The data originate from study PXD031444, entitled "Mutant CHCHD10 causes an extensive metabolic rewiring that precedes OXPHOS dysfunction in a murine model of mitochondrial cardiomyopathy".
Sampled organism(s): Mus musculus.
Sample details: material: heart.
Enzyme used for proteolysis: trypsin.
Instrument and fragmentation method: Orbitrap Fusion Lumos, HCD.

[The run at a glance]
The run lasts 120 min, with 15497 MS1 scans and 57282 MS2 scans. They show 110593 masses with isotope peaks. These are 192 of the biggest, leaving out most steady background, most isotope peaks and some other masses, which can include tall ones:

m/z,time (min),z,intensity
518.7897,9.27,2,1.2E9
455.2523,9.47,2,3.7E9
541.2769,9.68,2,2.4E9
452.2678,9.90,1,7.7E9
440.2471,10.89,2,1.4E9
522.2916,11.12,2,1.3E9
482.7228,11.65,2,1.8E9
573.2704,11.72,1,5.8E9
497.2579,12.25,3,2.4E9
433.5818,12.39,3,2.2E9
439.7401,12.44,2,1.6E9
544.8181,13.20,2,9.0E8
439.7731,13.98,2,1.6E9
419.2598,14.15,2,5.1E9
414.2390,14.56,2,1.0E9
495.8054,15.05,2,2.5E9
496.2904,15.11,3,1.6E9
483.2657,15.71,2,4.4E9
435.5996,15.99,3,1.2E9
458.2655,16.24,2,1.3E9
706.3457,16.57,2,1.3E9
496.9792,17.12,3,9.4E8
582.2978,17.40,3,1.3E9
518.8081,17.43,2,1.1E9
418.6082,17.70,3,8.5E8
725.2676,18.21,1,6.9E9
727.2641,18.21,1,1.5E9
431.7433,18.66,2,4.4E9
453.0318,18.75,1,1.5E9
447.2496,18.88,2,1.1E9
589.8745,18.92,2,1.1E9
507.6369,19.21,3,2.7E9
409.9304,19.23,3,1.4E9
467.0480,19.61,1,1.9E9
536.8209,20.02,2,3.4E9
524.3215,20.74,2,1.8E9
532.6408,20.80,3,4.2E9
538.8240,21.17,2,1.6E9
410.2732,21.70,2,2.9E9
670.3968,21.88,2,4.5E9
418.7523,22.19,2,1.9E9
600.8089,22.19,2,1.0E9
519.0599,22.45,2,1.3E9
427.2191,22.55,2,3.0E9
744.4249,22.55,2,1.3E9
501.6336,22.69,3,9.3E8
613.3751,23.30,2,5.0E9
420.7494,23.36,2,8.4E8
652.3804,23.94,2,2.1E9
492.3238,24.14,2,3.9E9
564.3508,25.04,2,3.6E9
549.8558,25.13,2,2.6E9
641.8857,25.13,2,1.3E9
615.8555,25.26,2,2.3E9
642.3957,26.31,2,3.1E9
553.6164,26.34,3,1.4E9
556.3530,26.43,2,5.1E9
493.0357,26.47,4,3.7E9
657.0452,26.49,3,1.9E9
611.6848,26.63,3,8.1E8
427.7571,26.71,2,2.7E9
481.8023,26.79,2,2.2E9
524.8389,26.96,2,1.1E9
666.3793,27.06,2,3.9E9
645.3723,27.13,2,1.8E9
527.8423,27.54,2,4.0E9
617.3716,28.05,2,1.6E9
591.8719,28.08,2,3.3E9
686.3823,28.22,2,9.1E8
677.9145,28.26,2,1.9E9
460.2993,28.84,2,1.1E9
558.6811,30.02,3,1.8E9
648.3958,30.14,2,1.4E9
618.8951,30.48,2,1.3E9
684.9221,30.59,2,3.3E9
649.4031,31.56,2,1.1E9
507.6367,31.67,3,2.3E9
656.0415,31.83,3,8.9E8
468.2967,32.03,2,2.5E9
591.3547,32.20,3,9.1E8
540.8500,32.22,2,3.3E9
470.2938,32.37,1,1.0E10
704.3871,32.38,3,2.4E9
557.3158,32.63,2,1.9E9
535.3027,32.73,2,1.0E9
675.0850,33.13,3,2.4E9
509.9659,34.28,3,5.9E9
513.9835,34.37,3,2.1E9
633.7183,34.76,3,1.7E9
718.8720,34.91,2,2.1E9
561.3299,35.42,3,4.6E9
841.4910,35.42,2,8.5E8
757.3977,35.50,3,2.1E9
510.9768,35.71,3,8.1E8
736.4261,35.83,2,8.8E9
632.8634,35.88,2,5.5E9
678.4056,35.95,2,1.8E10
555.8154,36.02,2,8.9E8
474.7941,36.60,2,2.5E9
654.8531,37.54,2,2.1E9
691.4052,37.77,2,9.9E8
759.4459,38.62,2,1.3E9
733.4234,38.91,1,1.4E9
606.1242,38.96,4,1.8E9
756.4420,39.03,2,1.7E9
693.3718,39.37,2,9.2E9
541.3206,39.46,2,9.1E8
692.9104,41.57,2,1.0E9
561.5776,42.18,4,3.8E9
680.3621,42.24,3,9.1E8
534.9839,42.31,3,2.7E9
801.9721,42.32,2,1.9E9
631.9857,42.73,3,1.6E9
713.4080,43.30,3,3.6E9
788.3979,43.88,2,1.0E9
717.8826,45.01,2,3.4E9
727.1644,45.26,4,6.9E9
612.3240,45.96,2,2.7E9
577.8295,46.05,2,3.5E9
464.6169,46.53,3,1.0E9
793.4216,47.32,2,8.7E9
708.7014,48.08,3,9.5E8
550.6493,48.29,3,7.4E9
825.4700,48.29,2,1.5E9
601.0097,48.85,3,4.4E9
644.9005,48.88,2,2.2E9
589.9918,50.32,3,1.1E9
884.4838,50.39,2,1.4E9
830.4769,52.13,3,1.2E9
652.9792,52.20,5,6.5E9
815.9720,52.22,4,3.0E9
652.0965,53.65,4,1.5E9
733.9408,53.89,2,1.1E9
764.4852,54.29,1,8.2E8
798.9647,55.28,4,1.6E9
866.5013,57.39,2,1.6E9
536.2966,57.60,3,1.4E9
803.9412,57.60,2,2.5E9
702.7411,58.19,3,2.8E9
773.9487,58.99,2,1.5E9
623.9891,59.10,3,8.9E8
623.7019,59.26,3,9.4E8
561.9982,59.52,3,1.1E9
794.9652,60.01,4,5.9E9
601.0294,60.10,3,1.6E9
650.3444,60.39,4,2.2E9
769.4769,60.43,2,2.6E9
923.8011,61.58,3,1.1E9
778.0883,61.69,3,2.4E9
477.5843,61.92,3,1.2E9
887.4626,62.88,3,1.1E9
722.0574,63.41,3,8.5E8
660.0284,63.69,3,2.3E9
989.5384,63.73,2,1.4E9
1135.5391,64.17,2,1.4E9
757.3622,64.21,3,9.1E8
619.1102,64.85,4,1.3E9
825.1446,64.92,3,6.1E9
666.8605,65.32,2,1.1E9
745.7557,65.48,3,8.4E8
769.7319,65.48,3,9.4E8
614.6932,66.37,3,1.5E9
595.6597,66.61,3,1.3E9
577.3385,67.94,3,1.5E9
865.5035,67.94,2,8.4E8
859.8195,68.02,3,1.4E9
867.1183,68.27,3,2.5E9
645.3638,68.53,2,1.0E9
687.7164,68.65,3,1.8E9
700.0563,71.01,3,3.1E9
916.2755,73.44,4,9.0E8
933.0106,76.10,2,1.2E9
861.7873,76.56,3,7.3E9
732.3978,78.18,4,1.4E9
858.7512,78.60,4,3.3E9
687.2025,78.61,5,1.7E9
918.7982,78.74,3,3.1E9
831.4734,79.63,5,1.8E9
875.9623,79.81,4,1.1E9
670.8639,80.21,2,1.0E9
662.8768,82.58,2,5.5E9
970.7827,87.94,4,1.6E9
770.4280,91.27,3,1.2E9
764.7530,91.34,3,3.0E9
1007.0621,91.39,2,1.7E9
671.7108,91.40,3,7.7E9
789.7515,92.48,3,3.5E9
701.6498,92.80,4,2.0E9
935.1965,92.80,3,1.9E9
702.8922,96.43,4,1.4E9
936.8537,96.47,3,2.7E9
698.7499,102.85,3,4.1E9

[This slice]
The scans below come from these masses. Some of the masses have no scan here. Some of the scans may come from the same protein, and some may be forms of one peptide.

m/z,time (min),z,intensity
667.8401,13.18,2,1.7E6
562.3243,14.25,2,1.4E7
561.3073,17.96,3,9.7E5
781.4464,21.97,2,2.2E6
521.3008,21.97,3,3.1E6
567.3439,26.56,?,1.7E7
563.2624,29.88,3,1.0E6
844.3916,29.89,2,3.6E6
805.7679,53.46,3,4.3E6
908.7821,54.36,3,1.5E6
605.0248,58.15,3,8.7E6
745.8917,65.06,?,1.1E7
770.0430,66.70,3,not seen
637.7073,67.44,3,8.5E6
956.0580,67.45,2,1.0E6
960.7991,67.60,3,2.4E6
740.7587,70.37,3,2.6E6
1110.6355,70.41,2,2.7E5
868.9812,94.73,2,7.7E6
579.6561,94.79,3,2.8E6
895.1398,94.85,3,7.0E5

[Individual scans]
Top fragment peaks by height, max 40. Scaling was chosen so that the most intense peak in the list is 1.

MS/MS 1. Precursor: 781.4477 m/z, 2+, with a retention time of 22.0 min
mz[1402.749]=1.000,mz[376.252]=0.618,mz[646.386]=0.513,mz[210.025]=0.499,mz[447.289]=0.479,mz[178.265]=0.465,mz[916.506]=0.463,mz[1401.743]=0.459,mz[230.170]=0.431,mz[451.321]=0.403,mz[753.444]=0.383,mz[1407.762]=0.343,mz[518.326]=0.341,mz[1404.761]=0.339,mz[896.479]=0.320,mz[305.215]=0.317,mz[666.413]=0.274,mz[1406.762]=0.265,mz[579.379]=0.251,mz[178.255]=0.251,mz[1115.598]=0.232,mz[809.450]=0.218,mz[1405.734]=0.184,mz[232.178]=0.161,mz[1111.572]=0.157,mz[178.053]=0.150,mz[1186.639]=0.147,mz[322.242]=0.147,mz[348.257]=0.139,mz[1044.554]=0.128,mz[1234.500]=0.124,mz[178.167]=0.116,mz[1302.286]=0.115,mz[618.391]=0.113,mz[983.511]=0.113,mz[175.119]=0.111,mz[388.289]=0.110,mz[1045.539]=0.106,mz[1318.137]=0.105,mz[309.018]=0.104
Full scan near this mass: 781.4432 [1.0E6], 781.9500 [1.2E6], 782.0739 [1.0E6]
Best hit: [+304.2071]-AAAQYSSQK[+304.2071] (prob. 99%)
Assigned peaks:
305.215  intact tag
348.257  a1+
376.252  b1+
447.289  b2+
451.321  y1+
518.326  b3+
579.379  y2+
618.391  a4+
646.386  b4+
666.413  y3+
753.444  y4+
809.450  b5+
896.479  b6+
916.506  y5+
983.511  b7+
1111.572  b8+
1115.598  y7+
1186.639  y8+

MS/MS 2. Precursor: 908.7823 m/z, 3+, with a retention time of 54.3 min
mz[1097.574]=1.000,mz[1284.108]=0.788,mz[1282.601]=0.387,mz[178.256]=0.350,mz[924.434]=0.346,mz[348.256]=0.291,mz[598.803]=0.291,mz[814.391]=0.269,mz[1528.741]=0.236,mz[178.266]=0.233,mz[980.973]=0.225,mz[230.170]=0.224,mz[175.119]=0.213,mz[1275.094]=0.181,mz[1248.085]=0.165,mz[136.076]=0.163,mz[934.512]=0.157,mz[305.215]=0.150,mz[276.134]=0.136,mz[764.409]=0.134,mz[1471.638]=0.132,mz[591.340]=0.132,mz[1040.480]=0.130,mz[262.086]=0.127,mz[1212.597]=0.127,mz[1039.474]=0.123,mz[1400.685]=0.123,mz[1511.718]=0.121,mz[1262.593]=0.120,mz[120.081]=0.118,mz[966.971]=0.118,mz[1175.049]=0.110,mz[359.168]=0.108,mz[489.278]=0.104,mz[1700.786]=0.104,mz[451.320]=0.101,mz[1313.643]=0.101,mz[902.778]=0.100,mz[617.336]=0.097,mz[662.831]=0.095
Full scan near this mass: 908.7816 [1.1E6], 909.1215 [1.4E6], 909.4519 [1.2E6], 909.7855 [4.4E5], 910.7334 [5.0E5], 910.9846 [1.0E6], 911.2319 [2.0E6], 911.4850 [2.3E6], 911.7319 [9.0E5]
Best hit: [+304.2071]-ATNYNRGDQSTDYGIFQINSR (prob. 99%)
Assigned peaks:
120.081  immonium F
136.076  immonium Y
175.119  y1+
276.134  int. FQ
305.215  intact tag
348.256  a1+
359.168  y3-NH3+
489.278  y4+
591.340  b3+
598.803  b8++
617.336  y5+
662.831  b9++
764.409  y6+
814.391  b12++
902.778  precursor-H2O+++
924.434  b14++
934.512  y8+
980.973  b15++
1097.574  y9+
1175.049  y20++
1212.597  y10+
1313.643  y11+
1400.685  y12+
1511.718  y13-NH3+
1528.741  y13+
1700.786  y15+

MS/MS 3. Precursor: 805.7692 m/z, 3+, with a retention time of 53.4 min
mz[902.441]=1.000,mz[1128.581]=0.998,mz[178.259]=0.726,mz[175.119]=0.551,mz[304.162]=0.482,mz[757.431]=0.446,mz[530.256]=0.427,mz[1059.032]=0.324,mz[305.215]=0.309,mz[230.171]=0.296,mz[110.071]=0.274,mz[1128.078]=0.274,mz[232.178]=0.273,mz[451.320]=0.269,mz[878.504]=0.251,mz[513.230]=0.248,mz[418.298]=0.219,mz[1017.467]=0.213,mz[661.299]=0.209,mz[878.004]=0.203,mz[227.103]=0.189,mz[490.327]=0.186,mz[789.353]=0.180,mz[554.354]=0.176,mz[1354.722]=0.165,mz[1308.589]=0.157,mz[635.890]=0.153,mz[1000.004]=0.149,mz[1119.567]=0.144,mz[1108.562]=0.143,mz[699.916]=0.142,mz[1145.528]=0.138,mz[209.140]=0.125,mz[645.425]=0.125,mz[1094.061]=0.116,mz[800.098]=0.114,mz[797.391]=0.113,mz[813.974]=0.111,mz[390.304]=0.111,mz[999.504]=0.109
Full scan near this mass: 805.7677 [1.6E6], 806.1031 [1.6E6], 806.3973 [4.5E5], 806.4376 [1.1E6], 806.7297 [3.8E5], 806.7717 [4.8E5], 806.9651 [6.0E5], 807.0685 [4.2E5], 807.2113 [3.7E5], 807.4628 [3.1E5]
Best hit: [+304.2071]-LK[+304.2071]EQYQDLQMPEER (prob. 99%)
Assigned peaks:
175.119  y1+
227.103  int. PE
304.162  y2+
305.215  intact tag
390.304  a1+
418.298  b1+
490.327  b3++
513.230  y4-NH3+
530.256  y4+
554.354  b4++
635.890  b5++
661.299  y5+
699.916  b6++
757.431  b7++
789.353  y6+
800.098  precursor-NH3+++
813.974  b8++
878.004  b9++
878.504  b9++ isotope
902.441  y7+
999.504  y13++
1000.004  y13++ isotope
1017.467  y8+
1145.528  y9+
1308.589  y10+

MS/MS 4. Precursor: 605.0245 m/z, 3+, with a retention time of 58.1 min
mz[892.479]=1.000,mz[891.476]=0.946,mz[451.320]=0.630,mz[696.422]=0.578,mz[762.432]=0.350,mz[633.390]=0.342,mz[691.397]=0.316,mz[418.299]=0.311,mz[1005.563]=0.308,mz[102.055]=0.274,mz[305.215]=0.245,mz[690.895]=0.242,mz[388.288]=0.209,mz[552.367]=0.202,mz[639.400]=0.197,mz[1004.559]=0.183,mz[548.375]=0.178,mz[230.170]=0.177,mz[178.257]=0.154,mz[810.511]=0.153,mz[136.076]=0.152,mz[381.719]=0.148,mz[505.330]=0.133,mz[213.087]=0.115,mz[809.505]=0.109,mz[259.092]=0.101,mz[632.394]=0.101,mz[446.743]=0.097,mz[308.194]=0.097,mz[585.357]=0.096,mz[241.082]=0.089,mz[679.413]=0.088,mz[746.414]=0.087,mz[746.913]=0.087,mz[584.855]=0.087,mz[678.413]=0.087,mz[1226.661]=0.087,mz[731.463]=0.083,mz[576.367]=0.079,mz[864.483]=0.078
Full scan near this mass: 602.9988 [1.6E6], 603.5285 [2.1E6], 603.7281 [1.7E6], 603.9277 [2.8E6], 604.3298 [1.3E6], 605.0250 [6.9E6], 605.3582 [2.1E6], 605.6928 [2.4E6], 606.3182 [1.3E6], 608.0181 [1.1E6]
Best hit: [+304.2071]-LSQEEILGSTK[+304.2071] (prob. 99%)
Assigned peaks:
102.055  immonium E
241.082  int. EE-H2O
259.092  int. EE
305.215  intact tag
418.299  b1+
451.320  y1+
505.330  b2+
552.367  y2+
633.390  b3+
639.400  y3+
678.413  y4-H2O+
696.422  y4+
762.432  b4+
809.505  y5+
891.476  b5+
892.479  b5+ isotope
1004.559  b6+

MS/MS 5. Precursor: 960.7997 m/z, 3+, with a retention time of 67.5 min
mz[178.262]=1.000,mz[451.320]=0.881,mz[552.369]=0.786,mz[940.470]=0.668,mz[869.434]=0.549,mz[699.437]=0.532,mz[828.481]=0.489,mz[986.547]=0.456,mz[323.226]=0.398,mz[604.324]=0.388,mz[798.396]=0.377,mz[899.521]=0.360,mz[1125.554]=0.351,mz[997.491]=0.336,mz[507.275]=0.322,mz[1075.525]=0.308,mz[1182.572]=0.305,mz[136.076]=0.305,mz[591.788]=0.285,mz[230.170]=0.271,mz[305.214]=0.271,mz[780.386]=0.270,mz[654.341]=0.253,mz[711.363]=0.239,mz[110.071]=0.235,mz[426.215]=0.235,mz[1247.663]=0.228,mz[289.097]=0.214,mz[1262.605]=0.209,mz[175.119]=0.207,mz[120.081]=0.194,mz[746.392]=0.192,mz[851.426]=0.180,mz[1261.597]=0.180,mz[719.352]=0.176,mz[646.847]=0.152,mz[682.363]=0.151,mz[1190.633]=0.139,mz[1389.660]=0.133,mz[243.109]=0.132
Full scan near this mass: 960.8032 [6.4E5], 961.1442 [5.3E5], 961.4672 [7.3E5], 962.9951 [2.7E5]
Best hit: [+304.2071]-SDFGSAAGQGYC[+57.0215]QGGFSAEFTK[+304.2071] (prob. 99%)
Assigned peaks:
120.081  immonium F
136.076  immonium Y
243.109  int. GQG
289.097  int. C[+57.0215]Q
305.214  intact tag
451.320  y1+
507.275  b2+
552.369  y2+
654.341  b3+
699.437  y3+
711.363  b4+
780.386  b5-H2O+
798.396  b5+
828.481  y4+
851.426  b6-H2O+
869.434  b6+
899.521  y5+
940.470  b7+
986.547  y6+
997.491  b8+
1125.554  b9+
1182.572  b10+
1190.633  y8+
1247.663  y9+
Probable co-eluting peptide: [+304.2071]-YTEHSTVGLAQQWDQLDQLGMR [z=3] - y1+ 175.119, y5+ 604.324, y6+ 719.352, y9+ 1075.525, y10+ 1261.597, y11+ 1389.660

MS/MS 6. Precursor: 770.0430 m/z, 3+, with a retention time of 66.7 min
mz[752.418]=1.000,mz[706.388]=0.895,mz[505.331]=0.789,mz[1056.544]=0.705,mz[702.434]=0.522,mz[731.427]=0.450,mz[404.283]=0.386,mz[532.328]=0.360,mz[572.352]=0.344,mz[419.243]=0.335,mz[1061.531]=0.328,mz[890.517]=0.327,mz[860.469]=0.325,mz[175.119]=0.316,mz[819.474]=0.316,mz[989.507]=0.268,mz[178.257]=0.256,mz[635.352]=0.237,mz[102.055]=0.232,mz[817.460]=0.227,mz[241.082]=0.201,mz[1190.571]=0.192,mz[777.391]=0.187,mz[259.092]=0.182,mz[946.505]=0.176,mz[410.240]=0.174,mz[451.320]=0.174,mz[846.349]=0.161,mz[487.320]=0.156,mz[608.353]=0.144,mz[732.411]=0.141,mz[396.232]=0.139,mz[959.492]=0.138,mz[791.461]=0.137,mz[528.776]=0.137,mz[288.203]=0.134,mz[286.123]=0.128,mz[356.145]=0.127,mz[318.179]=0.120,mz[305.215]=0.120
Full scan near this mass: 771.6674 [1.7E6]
Best hit: [+304.2071]-VTPEEEEEDEDGIIMIR (prob. 99%)
Assigned peaks:
102.055  immonium E
175.119  y1+
241.082  int. EE-H2O
259.092  int. EE
288.203  y2+
305.215  intact tag
356.145  int. PEE
404.283  b1+
419.243  y3+
487.320  b2-H2O+
505.331  b2+
532.328  y4+
702.434  y6+
731.427  b4+
817.460  y7+
860.469  b5+
946.505  y8+
989.507  b6+
1061.531  y9+
1190.571  y10+
Probable co-eluting peptide: [+304.2071]-C[+57.0215]IGAIAMTEPGAGSDLQGVR [z=3] - y5+ 572.352, b3+ 635.352, b4+ 706.388, b5+ 819.474, y10+ 959.492, y11+ 1056.544

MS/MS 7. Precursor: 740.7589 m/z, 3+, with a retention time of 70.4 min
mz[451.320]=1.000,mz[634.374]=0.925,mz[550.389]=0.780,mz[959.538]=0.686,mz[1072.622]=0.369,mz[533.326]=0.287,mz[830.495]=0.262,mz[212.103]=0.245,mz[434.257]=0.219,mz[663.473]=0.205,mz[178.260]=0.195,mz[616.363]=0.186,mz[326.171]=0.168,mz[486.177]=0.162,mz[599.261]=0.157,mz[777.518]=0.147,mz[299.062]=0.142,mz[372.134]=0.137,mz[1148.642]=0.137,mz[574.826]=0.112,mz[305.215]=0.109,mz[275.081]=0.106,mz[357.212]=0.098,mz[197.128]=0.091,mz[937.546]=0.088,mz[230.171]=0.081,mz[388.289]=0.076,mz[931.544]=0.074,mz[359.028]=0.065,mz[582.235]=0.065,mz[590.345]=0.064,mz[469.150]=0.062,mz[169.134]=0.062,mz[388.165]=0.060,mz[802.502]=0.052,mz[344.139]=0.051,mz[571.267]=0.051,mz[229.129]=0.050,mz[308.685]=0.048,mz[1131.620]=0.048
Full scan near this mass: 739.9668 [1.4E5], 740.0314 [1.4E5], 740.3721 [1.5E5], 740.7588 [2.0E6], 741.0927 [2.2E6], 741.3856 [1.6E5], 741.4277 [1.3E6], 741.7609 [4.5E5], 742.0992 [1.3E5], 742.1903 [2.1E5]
Best hit: [+304.2071]-EVTPVELPNC[+57.0215]NLVK[+304.2071] (prob. 99%)
Assigned peaks:
169.134  int. PV-CO
197.128  int. PV
212.103  int. PN
275.081  int. NC[+57.0215]
305.215  intact tag
326.171  int. PVE
372.134  int. PNC[+57.0215]
388.165  int. C[+57.0215]NL
434.257  b1+
451.320  y1+
486.177  int. PNC[+57.0215]N
533.326  b2+
550.389  y2+
574.826  y7++
599.261  int. PNC[+57.0215]NL
616.363  b3-H2O+
634.374  b3+
663.473  y3+
777.518  y4+
802.502  a5+
830.495  b5+
931.544  a6+
937.546  y5+
959.538  b6+
1072.622  b7+
1131.620  y7-NH3+
1148.642  y7+

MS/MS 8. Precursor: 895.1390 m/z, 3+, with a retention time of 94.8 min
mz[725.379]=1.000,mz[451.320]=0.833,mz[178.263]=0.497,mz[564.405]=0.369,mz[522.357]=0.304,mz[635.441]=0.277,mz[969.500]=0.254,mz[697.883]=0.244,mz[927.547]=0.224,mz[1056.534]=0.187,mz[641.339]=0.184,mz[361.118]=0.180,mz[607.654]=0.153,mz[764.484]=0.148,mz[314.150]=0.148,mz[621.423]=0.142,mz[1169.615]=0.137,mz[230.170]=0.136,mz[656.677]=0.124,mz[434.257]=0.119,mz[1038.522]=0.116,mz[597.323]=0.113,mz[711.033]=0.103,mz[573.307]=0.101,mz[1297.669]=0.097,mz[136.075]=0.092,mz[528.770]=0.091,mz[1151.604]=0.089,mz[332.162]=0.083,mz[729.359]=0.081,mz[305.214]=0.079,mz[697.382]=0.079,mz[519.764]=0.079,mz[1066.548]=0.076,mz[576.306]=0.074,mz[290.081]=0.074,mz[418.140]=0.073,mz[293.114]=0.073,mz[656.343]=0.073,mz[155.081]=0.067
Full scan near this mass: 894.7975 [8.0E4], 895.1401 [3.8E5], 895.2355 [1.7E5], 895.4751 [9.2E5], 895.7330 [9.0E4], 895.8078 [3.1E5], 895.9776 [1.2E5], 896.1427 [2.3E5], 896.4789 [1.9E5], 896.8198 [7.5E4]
Best hit: [+304.2071]-EYQPFSLQC[+57.0215]EAVYEALK[+304.2071] (prob. 99%)
Assigned peaks:
136.075  immonium Y
290.081  int. C[+57.0215]E
293.114  int. YE
305.214  intact tag
314.150  int. PFS-H2O
332.162  int. PFS
361.118  int. C[+57.0215]EA
418.140  int. QC[+57.0215]E
434.257  b1+
451.320  y1+
564.405  y2+
573.307  int. PFSLQ
597.323  b2+
635.441  y3+
697.382  a3+
725.379  b3+
764.484  y4+
927.547  y5+
969.500  b5+
1038.522  b6-H2O+
1056.534  b6+
1151.604  b7-H2O+
1169.615  b7+
1297.669  b8+

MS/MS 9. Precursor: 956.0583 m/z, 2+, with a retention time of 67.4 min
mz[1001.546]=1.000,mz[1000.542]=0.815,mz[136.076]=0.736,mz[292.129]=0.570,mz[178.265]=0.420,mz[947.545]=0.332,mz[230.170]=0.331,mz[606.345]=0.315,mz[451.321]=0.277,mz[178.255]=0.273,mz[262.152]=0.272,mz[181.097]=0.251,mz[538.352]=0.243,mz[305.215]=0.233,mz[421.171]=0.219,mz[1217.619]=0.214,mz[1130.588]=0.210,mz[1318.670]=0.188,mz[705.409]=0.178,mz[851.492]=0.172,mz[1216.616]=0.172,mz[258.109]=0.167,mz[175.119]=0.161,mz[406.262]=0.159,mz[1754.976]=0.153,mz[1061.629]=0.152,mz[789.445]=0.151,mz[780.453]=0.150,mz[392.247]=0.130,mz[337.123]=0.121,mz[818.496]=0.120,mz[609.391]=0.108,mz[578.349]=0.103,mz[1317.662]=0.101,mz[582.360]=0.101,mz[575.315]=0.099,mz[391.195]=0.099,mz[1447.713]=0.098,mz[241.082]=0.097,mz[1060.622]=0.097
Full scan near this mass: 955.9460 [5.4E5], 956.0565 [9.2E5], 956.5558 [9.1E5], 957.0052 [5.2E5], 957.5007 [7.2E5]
Best hit: [+304.2071]-TAEVLELAGNASK[+304.2071] (prob. 99%)
Assigned peaks:
305.215  intact tag
406.262  b1+
451.321  y1+
538.352  y2+
578.349  a3+
606.345  b3+
609.391  y3+
705.409  b4+
780.453  y5+
818.496  b5+
851.492  y6+
947.545  b6+
1060.622  b7+

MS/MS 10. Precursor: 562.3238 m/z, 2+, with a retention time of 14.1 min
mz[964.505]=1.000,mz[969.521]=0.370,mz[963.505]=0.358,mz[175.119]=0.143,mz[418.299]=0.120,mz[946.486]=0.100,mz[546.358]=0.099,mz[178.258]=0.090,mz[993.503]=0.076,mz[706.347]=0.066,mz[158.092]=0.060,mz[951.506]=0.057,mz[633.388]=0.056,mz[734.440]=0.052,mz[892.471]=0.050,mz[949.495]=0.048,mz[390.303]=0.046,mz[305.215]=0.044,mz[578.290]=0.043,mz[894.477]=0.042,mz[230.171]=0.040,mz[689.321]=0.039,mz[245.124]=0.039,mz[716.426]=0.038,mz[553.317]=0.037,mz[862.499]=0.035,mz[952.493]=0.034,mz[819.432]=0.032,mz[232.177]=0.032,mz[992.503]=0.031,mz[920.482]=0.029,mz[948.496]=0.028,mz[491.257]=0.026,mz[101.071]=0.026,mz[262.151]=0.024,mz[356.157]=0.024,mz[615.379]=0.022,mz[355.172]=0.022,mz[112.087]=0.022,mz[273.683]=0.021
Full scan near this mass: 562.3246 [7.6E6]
Best hit: [+304.2071]-LQSTQSR (prob. 99%)
Assigned peaks:
101.071  immonium Q
112.087  immonium R-NH3
158.092  y1-NH3+
175.119  y1+
245.124  y2-NH3+
262.151  y2+
305.215  intact tag
390.303  a1+
418.299  b1+
491.257  y4+
546.358  b2+
553.317  precursor-H2O++
578.290  y5+
615.379  b3-H2O+
633.388  b3+
689.321  y6-NH3+
706.347  y6+
716.426  b4-H2O+
734.440  b4+
862.499  b5+

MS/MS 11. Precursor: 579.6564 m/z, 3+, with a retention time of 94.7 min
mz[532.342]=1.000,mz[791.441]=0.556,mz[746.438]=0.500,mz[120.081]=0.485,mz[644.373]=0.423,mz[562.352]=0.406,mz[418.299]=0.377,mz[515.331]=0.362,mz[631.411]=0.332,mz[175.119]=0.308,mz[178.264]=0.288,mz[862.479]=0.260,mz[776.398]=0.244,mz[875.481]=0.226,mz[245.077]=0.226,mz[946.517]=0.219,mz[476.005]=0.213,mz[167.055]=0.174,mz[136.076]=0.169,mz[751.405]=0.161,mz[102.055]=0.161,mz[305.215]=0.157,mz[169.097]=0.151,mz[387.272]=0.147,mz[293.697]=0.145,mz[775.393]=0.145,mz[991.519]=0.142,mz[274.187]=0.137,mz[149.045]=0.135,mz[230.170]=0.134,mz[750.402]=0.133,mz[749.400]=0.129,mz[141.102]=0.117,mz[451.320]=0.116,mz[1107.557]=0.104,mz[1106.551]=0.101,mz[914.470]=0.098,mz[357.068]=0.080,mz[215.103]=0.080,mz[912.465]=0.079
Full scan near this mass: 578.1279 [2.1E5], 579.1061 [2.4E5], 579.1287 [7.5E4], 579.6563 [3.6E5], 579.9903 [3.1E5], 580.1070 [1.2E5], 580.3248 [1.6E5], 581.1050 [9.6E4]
Best hit: [+304.2071]-LNVDEAFEQLVR (prob. 99%)
Assigned peaks:
102.055  immonium E
120.081  immonium F
175.119  y1+
215.103  int. VD
245.077  int. DE
274.187  y2+
305.215  intact tag
387.272  y3+
418.299  b1+
515.331  y4+
532.342  b2+
631.411  b3+
644.373  y5+
746.438  b4+
791.441  y6+
862.479  y7+
875.481  b5+
946.517  b6+
991.519  y8+
1106.551  y9+
1107.557  y9+ isotope

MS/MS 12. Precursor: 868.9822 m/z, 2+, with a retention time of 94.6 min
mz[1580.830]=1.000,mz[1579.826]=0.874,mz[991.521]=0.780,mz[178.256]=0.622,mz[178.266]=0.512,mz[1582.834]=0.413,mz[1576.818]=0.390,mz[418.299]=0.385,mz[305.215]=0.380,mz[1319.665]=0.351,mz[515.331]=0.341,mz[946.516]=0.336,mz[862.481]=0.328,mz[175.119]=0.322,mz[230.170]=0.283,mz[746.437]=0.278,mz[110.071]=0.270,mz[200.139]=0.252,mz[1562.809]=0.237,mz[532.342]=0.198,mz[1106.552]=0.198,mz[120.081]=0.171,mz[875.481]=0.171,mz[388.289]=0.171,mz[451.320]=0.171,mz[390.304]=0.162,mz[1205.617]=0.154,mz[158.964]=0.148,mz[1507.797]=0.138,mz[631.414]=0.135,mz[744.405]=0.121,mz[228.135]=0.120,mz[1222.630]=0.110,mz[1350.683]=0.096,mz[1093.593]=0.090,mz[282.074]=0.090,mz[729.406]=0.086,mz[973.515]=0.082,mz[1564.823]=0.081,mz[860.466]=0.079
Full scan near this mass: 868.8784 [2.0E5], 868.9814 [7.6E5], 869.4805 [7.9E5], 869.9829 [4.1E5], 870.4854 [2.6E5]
Same neutral mass as scan 11, in a different charge state and at about the same time. Shared peaks include scan 11's b4+, b5+, b6+, y1+, y4+, y7+, y8+ and y9+.
Best hit: [+304.2071]-LNVDEAFEQLVR (prob. 99%)
Assigned peaks:
120.081  immonium F
175.119  y1+
305.215  intact tag
390.304  a1+
418.299  b1+
515.331  y4+
532.342  b2+
631.414  b3+
729.406  b4-NH3+
746.437  b4+
860.466  precursor-NH3++
862.481  y7+
875.481  b5+
946.516  b6+
973.515  y8-H2O+
991.521  y8+
1093.593  b7+
1106.552  y9+
1205.617  y10+
1222.630  b8+
1319.665  y11+
1350.683  b9+

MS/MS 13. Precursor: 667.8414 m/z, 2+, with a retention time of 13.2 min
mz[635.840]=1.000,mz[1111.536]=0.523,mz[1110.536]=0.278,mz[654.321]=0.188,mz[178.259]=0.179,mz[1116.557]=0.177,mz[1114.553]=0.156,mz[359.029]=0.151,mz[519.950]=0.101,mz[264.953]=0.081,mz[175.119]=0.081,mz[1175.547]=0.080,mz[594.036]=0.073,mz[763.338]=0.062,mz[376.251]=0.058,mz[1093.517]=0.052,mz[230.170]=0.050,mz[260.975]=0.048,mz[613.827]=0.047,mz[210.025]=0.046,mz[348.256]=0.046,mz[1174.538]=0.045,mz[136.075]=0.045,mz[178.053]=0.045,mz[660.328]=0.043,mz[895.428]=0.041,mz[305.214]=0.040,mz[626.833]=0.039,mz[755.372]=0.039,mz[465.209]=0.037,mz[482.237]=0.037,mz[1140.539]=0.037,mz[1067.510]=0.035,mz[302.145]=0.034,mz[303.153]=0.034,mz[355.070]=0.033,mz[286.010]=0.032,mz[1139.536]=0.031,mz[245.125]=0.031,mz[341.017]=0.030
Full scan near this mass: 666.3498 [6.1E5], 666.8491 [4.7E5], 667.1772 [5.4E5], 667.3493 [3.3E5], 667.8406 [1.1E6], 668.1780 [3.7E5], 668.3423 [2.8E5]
Best hit: [+304.2071]-AGM[+15.9949]TATYGSR (prob. 90%)
Assigned peaks:
136.075  immonium Y
175.119  y1+
245.125  y2-NH3+
302.145  y3-NH3+
305.214  intact tag
348.256  a1+
376.251  b1+
465.209  y4-NH3+
482.237  y4+
635.840  precursor-CH4SO++
654.321  y6+
755.372  y7+
895.428  y9-CH4SO+

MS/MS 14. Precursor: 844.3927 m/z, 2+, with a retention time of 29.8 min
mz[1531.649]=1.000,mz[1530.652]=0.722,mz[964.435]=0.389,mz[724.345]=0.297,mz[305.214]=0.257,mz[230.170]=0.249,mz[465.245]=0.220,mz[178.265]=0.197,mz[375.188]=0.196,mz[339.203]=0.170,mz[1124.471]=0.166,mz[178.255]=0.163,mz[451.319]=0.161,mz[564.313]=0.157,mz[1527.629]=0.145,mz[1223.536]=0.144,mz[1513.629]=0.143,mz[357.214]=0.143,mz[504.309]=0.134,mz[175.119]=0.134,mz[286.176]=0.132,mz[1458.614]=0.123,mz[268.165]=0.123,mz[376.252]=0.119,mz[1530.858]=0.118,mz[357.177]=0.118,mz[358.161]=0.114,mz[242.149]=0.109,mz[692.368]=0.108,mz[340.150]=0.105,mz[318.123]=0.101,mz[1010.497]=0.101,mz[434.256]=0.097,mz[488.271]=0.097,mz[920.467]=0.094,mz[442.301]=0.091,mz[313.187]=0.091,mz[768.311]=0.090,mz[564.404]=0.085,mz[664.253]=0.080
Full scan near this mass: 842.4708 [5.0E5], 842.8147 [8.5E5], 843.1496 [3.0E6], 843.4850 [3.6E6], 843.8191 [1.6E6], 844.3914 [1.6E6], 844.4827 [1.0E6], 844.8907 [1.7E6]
Best hit: [+304.2071]-C[+57.0215]VC[+57.0215]PVSNTMC[+57.0215]R (prob. 99%)
Assigned peaks:
175.119  y1+
305.214  intact tag
318.123  y2-NH3+
465.245  b1+
564.313  b2+
664.253  y5-NH3+
724.345  b3+
768.311  y6+
920.467  b5+
964.435  y8+
1124.471  y9+
1223.536  y10+

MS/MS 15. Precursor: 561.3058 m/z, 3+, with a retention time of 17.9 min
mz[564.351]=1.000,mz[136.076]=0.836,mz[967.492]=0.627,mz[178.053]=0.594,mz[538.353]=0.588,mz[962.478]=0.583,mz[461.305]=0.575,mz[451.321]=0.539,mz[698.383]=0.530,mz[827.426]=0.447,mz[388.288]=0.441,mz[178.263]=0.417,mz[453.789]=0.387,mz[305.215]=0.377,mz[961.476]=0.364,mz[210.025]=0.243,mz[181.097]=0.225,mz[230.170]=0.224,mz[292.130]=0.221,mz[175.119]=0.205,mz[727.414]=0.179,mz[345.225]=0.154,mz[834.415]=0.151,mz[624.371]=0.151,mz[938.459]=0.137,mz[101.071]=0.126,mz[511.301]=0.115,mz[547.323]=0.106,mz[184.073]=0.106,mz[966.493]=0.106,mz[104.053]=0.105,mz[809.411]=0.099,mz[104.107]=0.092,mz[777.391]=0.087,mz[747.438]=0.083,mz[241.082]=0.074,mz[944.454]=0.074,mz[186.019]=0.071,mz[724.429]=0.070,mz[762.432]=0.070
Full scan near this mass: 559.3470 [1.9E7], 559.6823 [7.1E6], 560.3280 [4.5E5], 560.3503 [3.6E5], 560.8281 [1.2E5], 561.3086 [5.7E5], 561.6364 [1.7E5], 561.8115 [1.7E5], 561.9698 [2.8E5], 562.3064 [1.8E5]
Best hit: MK[+304.2071]YQEC[+57.0215]SK[+304.2071] (prob. 90%)
Assigned peaks:
101.071  immonium Q
104.053  immonium M
136.076  immonium Y
292.130  int. YQ
305.215  intact tag
451.321  y1+
538.353  y2+
547.323  b2-NH3+
564.351  b2+
698.383  y3+
724.429  int. K[+304.2071]YQ
727.414  b3+
809.411  y4-H2O+
827.426  y4+
938.459  y5-NH3+
967.492  b5-NH3+

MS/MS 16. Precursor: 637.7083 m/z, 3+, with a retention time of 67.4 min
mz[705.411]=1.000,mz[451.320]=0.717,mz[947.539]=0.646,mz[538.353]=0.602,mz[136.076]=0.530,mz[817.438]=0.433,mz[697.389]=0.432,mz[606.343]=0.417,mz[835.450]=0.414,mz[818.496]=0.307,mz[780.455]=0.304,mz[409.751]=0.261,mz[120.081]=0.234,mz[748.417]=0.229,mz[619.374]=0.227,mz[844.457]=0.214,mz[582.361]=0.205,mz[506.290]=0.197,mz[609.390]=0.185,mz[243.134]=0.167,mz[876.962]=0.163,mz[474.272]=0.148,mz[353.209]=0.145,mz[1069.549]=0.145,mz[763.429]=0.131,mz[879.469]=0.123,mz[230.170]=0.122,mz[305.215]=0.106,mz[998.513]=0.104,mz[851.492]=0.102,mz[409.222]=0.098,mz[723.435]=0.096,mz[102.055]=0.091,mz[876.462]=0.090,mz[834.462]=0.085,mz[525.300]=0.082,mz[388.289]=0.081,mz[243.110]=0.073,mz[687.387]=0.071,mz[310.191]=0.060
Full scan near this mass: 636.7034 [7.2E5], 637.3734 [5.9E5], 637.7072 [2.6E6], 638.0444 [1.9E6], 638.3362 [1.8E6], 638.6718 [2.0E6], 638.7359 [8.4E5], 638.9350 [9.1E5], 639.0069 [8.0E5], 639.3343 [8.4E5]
The same neutral mass as scan 9, in a different charge state and at about the same time. Recurring here: that scan's b4+, b5+, b6+, y1+, y2+, y3+, y5+ and y6+.
Best hit: [+304.2071]-TAEVLELAGNASK[+304.2071] (prob. 99%)
Assigned peaks:
102.055  immonium E
243.110  int. AGN
243.134  int. LE
305.215  intact tag
451.320  y1+
538.353  y2+
606.343  b3+
609.390  y3+
705.411  b4+
723.435  y4+
763.429  y5-NH3+
780.455  y5+
818.496  b5+
834.462  y6-NH3+
851.492  y6+
947.539  b6+

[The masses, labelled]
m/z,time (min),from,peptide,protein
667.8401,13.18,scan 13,[+304.2071]-AGM[+15.9949]TATYGSR,Pkp2
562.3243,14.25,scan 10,[+304.2071]-LQSTQSR,Pkp2
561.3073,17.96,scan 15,MK[+304.2071]YQEC[+57.0215]SK[+304.2071],Ppp5c
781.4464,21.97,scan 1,[+304.2071]-AAAQYSSQK[+304.2071],Pkp2
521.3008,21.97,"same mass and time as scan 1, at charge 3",[+304.2071]-AAAQYSSQK[+304.2071],Pkp2
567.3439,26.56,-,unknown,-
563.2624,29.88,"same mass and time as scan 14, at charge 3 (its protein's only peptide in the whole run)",[+304.2071]-C[+57.0215]VC[+57.0215]PVSNTMC[+57.0215]R,Efemp1 (rests on one peptide)
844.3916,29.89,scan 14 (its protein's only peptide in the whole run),[+304.2071]-C[+57.0215]VC[+57.0215]PVSNTMC[+57.0215]R,Efemp1 (rests on one peptide)
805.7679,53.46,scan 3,[+304.2071]-LK[+304.2071]EQYQDLQMPEER,Pkp2
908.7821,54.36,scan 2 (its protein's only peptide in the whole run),[+304.2071]-ATNYNRGDQSTDYGIFQINSR,Lyz2 (rests on one peptide)
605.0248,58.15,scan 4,[+304.2071]-LSQEEILGSTK[+304.2071],Klc4
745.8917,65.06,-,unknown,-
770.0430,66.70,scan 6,[+304.2071]-VTPEEEEEDEDGIIMIR,Slc9a1
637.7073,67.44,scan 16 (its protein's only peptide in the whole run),[+304.2071]-TAEVLELAGNASK[+304.2071],H2az1 (or a close relative) (rests on one peptide)
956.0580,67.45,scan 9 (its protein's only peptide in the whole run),[+304.2071]-TAEVLELAGNASK[+304.2071],H2az1 (or a close relative) (rests on one peptide)
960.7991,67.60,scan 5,[+304.2071]-SDFGSAAGQGYC[+57.0215]QGGFSAEFTK[+304.2071],Itga5
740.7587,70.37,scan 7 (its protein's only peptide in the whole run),[+304.2071]-EVTPVELPNC[+57.0215]NLVK[+304.2071],Pon1 (rests on one peptide)
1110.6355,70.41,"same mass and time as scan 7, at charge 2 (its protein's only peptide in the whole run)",[+304.2071]-EVTPVELPNC[+57.0215]NLVK[+304.2071],Pon1 (rests on one peptide)
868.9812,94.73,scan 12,[+304.2071]-LNVDEAFEQLVR,Rras
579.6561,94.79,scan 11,[+304.2071]-LNVDEAFEQLVR,Rras
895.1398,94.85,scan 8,[+304.2071]-EYQPFSLQC[+57.0215]EAVYEALK[+304.2071],Itga5

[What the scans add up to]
- Scans 1, 3, 10 and 13: 4 peptides of Plakophilin-2 (Pkp2, Q9CQ73). These scans cover residues 113-122, 126-134, 249-255 and 569-582 of its 795 residues.
- Scans 5 and 8: 2 peptides of Integrin alpha-5 (Itga5, P11688). These scans cover residues 197-218 and 953-969 of its 1053 residues.